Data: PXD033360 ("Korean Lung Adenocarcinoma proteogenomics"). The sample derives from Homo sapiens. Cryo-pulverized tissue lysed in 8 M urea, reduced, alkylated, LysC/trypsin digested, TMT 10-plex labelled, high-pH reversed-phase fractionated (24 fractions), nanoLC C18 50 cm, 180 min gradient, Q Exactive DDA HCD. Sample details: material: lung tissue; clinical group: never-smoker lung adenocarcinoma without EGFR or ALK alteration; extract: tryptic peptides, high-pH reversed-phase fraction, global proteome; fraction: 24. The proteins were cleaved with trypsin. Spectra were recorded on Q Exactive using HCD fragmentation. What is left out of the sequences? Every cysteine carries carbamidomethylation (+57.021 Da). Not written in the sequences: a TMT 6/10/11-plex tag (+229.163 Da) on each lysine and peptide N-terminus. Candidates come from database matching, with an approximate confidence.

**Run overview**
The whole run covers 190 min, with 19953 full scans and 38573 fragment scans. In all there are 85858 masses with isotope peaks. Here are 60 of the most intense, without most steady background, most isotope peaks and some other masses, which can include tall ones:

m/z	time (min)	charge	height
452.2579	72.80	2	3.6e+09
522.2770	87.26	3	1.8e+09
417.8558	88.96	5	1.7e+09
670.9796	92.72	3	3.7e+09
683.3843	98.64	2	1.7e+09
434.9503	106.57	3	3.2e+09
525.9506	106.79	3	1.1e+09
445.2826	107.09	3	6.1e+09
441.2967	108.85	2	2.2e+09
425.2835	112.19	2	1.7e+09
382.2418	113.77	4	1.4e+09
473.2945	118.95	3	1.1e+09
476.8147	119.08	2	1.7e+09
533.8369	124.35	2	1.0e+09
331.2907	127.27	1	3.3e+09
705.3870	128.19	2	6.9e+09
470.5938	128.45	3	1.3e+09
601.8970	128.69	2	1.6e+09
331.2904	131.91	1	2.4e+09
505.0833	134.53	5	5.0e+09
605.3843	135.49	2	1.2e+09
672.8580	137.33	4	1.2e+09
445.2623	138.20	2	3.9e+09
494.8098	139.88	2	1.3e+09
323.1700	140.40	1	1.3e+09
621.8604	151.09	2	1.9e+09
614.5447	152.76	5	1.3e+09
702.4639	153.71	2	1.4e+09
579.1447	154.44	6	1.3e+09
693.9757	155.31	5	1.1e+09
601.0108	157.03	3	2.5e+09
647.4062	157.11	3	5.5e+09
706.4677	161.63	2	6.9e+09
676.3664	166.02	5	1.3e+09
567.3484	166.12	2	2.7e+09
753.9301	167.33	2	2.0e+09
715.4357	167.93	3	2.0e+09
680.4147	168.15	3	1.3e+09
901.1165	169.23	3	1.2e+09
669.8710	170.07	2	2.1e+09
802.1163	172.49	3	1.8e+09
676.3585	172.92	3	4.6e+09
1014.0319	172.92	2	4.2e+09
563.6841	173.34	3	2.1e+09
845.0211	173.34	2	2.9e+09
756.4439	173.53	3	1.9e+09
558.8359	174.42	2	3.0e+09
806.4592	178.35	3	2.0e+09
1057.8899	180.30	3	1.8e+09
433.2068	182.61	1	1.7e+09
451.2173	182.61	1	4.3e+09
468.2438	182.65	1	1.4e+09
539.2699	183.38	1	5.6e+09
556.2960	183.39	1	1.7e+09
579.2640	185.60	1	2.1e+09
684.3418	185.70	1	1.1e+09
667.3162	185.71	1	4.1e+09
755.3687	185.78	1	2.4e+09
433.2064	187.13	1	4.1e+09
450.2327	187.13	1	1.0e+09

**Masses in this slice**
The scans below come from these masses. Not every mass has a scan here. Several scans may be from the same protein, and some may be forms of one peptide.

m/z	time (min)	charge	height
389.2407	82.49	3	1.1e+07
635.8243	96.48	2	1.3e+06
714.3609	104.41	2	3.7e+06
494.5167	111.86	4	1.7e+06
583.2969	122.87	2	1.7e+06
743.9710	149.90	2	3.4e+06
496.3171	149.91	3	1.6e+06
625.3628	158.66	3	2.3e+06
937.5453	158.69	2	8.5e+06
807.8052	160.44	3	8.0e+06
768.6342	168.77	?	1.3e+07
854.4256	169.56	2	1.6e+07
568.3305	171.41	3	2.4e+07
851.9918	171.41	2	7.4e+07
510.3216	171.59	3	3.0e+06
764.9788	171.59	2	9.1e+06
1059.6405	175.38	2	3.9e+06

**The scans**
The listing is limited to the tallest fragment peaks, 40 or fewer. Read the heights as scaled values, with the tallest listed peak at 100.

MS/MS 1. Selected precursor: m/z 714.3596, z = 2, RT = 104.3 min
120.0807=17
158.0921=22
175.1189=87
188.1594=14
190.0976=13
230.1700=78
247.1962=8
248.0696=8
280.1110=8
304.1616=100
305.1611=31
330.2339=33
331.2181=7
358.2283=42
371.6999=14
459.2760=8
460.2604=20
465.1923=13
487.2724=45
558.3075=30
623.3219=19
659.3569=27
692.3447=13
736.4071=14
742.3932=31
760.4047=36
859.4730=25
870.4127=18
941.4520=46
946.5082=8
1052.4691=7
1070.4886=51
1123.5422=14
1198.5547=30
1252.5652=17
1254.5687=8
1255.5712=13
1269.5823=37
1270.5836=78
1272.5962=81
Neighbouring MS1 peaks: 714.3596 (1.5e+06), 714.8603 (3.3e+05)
What each peak is: 175.1189 = y1; 870.4127 = y7; 941.4520 = y8; 1070.4886 = y9; 358.2283 = b1; 487.2724 = b2; 558.3075 = b3; 659.3569 = b4; 760.4047 = b5; 859.4730 = b6; 946.5082 = b7; 158.0921 = y1-NH3; 305.1611 = y2-NH3; 465.1923 = y3-NH3; 742.3932 = b5-H2O; 330.2339 = a1; 459.2760 = a2; 248.0696 = SC internal; 120.0807 = imm(F); 230.1700 = tag ion
Best candidate: QEATTVSCFR (99%)
Protein: Hepatocyte growth factor-like protein (MST1, P26927)

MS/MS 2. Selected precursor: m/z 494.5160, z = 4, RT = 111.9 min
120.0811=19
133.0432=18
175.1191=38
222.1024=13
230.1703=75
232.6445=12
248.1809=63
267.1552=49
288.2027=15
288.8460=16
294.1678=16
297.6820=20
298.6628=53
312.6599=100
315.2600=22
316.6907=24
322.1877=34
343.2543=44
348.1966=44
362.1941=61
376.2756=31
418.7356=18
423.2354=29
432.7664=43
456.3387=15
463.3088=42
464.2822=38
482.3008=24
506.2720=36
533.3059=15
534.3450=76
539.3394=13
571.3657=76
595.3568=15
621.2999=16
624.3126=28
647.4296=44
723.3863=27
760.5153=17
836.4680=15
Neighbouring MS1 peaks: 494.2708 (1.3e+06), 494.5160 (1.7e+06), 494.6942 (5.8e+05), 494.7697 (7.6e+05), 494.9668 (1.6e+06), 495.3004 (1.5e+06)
What each peak is: 175.1191 = y1; 322.1877 = y2; 423.2354 = y3; 343.2543 = b1; 456.3387 = b2; 571.3657 = b3; 432.7664 = b5++; 288.8460 = b5+++; 482.3008 = b6++; 506.2720 = y4-CH4SO; 621.2999 = y5-CH4SO; 315.2600 = a1; 120.0811 = imm(F); 230.1703 = tag ion
Best candidate: LLDHRVPQTDM[+15.9949]TFR isolated at M+1 (85%); else LLDHRVP[+15.9949]QTDMTFR isolated at M+1 (15%)
These differ only in where the modification sits.
Protein: Apolipoprotein B-100 (APOB, P04114)

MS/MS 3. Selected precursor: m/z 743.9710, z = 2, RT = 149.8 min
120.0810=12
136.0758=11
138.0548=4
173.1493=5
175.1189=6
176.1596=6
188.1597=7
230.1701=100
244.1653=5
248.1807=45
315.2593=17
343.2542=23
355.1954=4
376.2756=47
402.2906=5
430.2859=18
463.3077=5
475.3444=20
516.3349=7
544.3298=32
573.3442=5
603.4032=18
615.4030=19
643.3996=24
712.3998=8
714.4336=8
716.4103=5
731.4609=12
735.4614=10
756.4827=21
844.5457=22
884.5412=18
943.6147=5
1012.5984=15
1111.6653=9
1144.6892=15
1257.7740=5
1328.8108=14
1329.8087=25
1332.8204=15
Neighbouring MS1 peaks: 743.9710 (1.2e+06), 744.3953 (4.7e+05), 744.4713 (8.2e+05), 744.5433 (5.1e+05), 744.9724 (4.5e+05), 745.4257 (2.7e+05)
What each peak is: 376.2756 = y1; 475.3444 = y2; 603.4032 = y3; 731.4609 = y4; 844.5457 = y5; 943.6147 = y6; 1144.6892 = y8; 343.2542 = b1; 430.2859 = b2; 544.3298 = b3; 643.3996 = b4; 756.4827 = b5; 884.5412 = b6; 1012.5984 = b7; 1111.6653 = b8; 714.4336 = y4-NH3; 315.2593 = a1; 402.2906 = a2; 516.3349 = a3; 615.4030 = a4; 735.4614 = precursor-NH3++; 230.1701 = tag ion
Best candidate: LSNVLQQVK (99%)
Protein: Apolipoprotein B-100 (APOB, P04114)

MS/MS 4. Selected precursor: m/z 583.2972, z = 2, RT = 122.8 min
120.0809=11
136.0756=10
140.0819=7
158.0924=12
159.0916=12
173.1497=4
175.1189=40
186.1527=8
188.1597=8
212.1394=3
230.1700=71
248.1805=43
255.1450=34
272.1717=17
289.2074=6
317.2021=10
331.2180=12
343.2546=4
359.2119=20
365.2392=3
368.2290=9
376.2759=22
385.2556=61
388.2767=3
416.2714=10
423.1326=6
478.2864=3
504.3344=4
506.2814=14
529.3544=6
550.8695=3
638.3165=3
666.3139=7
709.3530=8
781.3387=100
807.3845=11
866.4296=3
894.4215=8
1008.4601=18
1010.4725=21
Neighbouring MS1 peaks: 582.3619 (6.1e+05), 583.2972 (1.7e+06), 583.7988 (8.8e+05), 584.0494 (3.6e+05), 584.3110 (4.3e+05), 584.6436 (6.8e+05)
What each peak is: 175.1189 = y1; 272.1717 = y2; 385.2556 = y3; 807.3845 = y6; 359.2119 = b1; 506.2814 = b2; 666.3139 = b3; 781.3387 = b4; 894.4215 = b5; 158.0924 = y1-NH3; 255.1450 = y2-NH3; 368.2290 = y3-NH3; 331.2180 = a1; 478.2864 = a2; 638.3165 = a3; 866.4296 = a5; 423.1326 = FCD internal; 120.0809 = imm(F); 230.1700 = tag ion
Best candidate: EFCDLPR (98%)
Protein: Hepatocyte growth factor-like protein (MST1, P26927) (or a close relative)

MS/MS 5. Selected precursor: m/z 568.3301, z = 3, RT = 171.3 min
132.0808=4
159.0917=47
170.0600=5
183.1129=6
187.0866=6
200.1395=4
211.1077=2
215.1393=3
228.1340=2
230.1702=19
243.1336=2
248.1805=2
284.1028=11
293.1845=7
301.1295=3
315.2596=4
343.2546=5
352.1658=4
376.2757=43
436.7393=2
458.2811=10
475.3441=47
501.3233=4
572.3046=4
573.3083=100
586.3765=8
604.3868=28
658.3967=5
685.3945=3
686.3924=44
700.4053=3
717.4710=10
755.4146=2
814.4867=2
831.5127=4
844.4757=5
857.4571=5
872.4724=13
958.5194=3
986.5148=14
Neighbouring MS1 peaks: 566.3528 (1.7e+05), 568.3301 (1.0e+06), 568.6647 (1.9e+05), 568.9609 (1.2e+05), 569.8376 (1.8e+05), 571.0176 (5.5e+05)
What each peak is: 376.2757 = y1; 475.3441 = y2; 604.3868 = y3; 717.4710 = y4; 831.5127 = y5; 343.2546 = b1; 458.2811 = b2; 573.3083 = b3; 686.3924 = b4; 872.4724 = b5; 986.5148 = b6; 586.3765 = y3-H2O; 814.4867 = y5-NH3; 315.2596 = a1; 658.3967 = a4; 844.4757 = a5; 958.5194 = a6; 200.1395 = NL-CO internal; 215.1393 = LE-CO internal; 228.1340 = NL internal; 243.1336 = LE internal; 301.1295 = WN internal; 159.0917 = imm(W); 230.1702 = tag ion
Best candidate: IDDIWNLEVK (99%)
Protein: Apolipoprotein B-100 (APOB, P04114)

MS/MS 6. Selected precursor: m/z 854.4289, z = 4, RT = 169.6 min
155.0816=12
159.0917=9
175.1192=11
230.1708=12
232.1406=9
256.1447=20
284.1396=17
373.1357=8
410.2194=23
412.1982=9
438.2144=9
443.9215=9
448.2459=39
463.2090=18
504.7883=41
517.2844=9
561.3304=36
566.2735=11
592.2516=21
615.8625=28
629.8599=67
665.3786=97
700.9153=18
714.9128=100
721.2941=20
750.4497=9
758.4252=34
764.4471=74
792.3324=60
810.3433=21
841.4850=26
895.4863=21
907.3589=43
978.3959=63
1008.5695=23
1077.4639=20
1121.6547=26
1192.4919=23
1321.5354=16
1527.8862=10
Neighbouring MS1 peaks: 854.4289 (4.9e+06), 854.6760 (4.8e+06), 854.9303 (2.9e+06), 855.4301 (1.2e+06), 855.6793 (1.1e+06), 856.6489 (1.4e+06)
What each peak is: 175.1192 = y1; 232.1406 = y2; 463.2090 = y4; 592.2516 = y5; 721.2941 = y6; 792.3324 = y7; 907.3589 = y8; 978.3959 = y9; 1077.4639 = y10; 1192.4919 = y11; 1321.5354 = y12; 517.2844 = b3; 758.4252 = b5; 895.4863 = b6; 448.2459 = b6++; 1008.5695 = b7; 504.7883 = b7++; 1121.6547 = b8; 561.3304 = b8++; 629.8599 = b9++; 665.3786 = b10++; 443.9215 = b10+++; 714.9128 = b11++; 1527.8862 = b12; 764.4471 = b12++; 841.4850 = b14++; 155.0816 = PG internal; 256.1447 = PW-CO internal; 284.1396 = PW internal; 373.1357 = QED internal; 412.1982 = PWQ internal; 438.2144 = PGPW internal; 566.2735 = PGPWQ internal; 159.0917 = imm(W); 230.1708 = tag ion
Best candidate: GTELQHLLHAVVPGPWQEDVADAEECAGR isolated at M+1 (98%)
Protein: Hepatocyte growth factor-like protein (MST1, P26927) (or a close relative)

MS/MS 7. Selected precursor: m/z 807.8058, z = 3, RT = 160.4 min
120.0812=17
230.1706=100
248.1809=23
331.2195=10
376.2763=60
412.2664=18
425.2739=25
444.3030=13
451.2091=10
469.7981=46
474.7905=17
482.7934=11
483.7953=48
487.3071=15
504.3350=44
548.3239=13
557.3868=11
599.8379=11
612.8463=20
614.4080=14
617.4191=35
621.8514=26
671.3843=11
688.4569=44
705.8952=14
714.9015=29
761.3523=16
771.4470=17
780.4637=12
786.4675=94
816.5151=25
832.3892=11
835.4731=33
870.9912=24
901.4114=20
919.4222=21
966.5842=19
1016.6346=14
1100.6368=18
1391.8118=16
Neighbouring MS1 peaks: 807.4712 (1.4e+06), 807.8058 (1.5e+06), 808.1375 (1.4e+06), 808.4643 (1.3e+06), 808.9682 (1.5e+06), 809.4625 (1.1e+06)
What each peak is: 376.2763 = y1; 504.3350 = y2; 617.4191 = y3; 688.4569 = y4; 816.5151 = y5; 1016.6346 = y7; 1391.8118 = y10; 331.2195 = b1; 444.3030 = b2; 557.3868 = b3; 614.4080 = b4; 487.3071 = y2-NH3; 771.4470 = y12-H2O++; 966.5842 = b8-CH4SO; 786.4675 = precursor-CH4SO+++; 120.0812 = imm(F); 230.1706 = tag ion
Best candidate: TILGTM[+15.9949]PAFEVSLQALQK (90%)
Protein: Apolipoprotein B-100 (APOB, P04114)

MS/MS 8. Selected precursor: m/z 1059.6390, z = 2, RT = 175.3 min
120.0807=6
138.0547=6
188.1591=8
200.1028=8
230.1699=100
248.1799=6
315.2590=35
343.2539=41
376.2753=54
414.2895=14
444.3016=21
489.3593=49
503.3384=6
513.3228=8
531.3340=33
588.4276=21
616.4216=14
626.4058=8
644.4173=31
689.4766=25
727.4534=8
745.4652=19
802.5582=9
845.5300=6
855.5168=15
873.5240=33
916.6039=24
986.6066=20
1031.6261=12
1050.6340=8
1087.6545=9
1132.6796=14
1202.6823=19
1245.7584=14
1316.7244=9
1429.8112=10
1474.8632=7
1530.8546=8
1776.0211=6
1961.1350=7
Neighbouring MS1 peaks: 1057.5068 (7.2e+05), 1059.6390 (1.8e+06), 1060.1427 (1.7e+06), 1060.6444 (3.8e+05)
What each peak is: 376.2753 = y1; 489.3593 = y2; 588.4276 = y3; 689.4766 = y4; 802.5582 = y5; 916.6039 = y6; 1031.6261 = y7; 1132.6796 = y8; 1245.7584 = y9; 1474.8632 = y11; 1776.0211 = y14; 343.2539 = b1; 444.3016 = b2; 531.3340 = b3; 644.4173 = b4; 745.4652 = b5; 873.5240 = b6; 986.6066 = b7; 1087.6545 = b8; 1202.6823 = b9; 1316.7244 = b10; 1429.8112 = b11; 1530.8546 = b12; 513.3228 = b3-H2O; 626.4058 = b4-H2O; 727.4534 = b5-H2O; 855.5168 = b6-H2O; 315.2590 = a1; 503.3384 = a3; 616.4216 = a4; 845.5300 = a6; 1050.6340 = precursor-H2O++; 230.1699 = tag ion
Best candidate: ITSLTQLTDNLTVLK (99%)
Protein: E3 ubiquitin-protein ligase TRIM32 (TRIM32, Q13049)

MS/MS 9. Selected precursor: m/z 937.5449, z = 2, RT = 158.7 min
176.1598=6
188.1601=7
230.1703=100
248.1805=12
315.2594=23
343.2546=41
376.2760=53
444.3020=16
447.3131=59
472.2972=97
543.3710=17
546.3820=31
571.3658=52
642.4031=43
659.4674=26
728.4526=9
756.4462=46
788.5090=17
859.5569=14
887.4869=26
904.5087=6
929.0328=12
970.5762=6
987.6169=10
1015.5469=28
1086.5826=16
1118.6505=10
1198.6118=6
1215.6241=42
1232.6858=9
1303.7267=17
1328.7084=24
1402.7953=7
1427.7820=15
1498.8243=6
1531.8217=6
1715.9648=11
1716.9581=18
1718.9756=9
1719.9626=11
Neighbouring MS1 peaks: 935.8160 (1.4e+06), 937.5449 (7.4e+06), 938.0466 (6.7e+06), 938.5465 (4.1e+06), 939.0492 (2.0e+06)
What each peak is: 376.2760 = y1; 447.3131 = y2; 546.3820 = y3; 659.4674 = y4; 788.5090 = y5; 1118.6505 = y8; 1232.6858 = y9; 1303.7267 = y10; 1402.7953 = y11; 343.2546 = b1; 472.2972 = b2; 571.3658 = b3; 642.4031 = b4; 756.4462 = b5; 887.4869 = b6; 1015.5469 = b7; 1086.5826 = b8; 1215.6241 = b9; 1328.7084 = b10; 1427.7820 = b11; 1498.8243 = b12; 970.5762 = y7-NH3; 315.2594 = a1; 444.3020 = a2; 543.3710 = a3; 728.4526 = a5; 929.0328 = precursor-NH3++; 230.1703 = tag ion
Best candidate: LEVANMQAELVAK (99%)
Protein: Apolipoprotein B-100 (APOB, P04114)

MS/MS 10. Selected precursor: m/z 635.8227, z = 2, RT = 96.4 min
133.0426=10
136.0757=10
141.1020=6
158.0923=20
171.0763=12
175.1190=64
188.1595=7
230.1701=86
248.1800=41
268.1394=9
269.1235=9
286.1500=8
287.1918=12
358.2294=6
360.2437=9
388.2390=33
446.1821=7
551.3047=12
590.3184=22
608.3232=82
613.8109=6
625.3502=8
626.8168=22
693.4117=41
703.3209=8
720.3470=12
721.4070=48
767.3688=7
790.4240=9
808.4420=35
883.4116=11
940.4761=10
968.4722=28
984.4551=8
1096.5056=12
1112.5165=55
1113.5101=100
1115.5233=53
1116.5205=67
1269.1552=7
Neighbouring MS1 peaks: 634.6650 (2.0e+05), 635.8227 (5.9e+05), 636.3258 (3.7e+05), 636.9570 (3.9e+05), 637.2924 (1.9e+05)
What each peak is: 175.1190 = y1; 720.3470 = y6; 883.4116 = y7; 984.4551 = y8; 287.1918 = b1; 388.2390 = b2; 551.3047 = b3; 608.3232 = b4; 721.4070 = b5; 808.4420 = b6; 968.4722 = b7; 158.0923 = y1-NH3; 286.1500 = y2-NH3; 446.1821 = y3-NH3; 703.3209 = y6-NH3; 590.3184 = b4-H2O; 790.4240 = b6-H2O; 360.2437 = a2; 693.4117 = a5; 940.4761 = a7; 626.8168 = precursor-H2O++; 133.0426 = imm(C(cam)); 136.0757 = imm(Y); 230.1701 = tag ion
Best candidate: GTYGLSCQR (99%)
Protein: Apolipoprotein B-100 (APOB, P04114)

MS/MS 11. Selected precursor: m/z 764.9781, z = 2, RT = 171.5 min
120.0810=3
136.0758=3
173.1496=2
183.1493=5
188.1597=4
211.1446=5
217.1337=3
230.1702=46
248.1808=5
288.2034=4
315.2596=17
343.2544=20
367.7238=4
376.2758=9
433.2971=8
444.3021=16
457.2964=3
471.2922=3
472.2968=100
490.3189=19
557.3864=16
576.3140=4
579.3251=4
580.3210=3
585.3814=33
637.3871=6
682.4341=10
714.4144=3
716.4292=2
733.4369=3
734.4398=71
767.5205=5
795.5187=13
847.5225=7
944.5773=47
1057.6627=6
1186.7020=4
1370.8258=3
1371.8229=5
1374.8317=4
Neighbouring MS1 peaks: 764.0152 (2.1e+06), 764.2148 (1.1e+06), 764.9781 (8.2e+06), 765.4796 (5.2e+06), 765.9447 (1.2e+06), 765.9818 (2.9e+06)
What each peak is: 376.2758 = y1; 433.2971 = y2; 490.3189 = y3; 637.3871 = y4; 734.4398 = y5; 367.7238 = y5++; 847.5225 = y6; 944.5773 = y7; 1057.6627 = y8; 1186.7020 = y9; 343.2544 = b1; 472.2968 = b2; 585.3814 = b3; 682.4341 = b4; 795.5187 = b5; 315.2596 = a1; 444.3021 = a2; 557.3864 = a3; 767.5205 = a5; 183.1493 = IP-CO internal; 211.1446 = IP internal; 120.0810 = imm(F); 230.1702 = tag ion
Best candidate: IEIPLPFGGK (99%)
Protein: Apolipoprotein B-100 (APOB, P04114)

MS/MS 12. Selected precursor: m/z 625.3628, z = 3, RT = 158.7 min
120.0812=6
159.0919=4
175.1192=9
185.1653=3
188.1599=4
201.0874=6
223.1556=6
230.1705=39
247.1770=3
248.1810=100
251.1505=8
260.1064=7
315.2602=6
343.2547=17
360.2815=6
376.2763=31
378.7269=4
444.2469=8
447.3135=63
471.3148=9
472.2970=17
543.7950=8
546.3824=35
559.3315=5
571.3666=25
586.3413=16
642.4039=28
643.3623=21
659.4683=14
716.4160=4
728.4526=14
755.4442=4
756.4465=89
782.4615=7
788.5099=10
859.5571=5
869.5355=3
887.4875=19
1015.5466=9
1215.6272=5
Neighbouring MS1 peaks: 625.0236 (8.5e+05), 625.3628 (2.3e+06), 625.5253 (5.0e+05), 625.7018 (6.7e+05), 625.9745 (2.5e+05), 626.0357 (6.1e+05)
The same neutral mass as scan 9, in a different charge state and at about the same time. The peaks in common include that scan's b6, b7, b9, y1, y2, y3, y4 and y5.
What each peak is: 376.2763 = y1; 447.3135 = y2; 546.3824 = y3; 659.4683 = y4; 788.5099 = y5; 343.2547 = b1; 472.2970 = b2; 571.3666 = b3; 642.4039 = b4; 756.4465 = b5; 887.4875 = b6; 1015.5466 = b7; 1215.6272 = b9; 643.3623 = y10-H2O++; 315.2602 = a1; 728.4526 = a5; 201.0874 = AE internal; 260.1064 = MQ internal; 230.1705 = tag ion
Best candidate: LEVANMQAELVAK (99%)
Protein: Apolipoprotein B-100 (APOB, P04114)

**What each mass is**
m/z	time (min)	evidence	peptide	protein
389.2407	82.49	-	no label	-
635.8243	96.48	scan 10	GTYGLSCQR	APOB
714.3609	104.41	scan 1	QEATTVSCFR	MST1
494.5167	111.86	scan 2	LLDHRVPQTDM[+15.9949]TFR isolated at M+1 (site uncertain)	APOB
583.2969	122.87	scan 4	EFCDLPR	MST1 (or a close relative)
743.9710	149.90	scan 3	LSNVLQQVK	APOB
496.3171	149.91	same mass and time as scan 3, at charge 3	LSNVLQQVK	APOB
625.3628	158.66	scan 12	LEVANMQAELVAK	APOB
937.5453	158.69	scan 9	LEVANMQAELVAK	APOB
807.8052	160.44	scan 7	TILGTM[+15.9949]PAFEVSLQALQK	APOB
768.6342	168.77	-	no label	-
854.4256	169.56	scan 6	GTELQHLLHAVVPGPWQEDVADAEECAGR isolated at M+1	MST1 (or a close relative)
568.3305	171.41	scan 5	IDDIWNLEVK	APOB
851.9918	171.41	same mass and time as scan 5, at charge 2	IDDIWNLEVK	APOB
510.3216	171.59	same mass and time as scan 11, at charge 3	IEIPLPFGGK	APOB
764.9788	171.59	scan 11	IEIPLPFGGK	APOB
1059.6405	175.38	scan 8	ITSLTQLTDNLTVLK	TRIM32

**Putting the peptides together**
- Scans 1, 4 and 6: 3 peptides of Hepatocyte growth factor-like protein (MST1, P26927). These scans cover residues 31-59, 261-267 and 276-285 of its 711 residues. 2 of the peptides could also come from a close relative.
- Scans 2, 3, 5, 7, 9, 10, 11 and 12: 7 peptides of Apolipoprotein B-100 (APOB, P04114). These scans cover residues 864-876, 1211-1224, 1296-1305, 1499-1507, 2377-2385, 2592-2609 and 3538-3547 of its 4563 residues.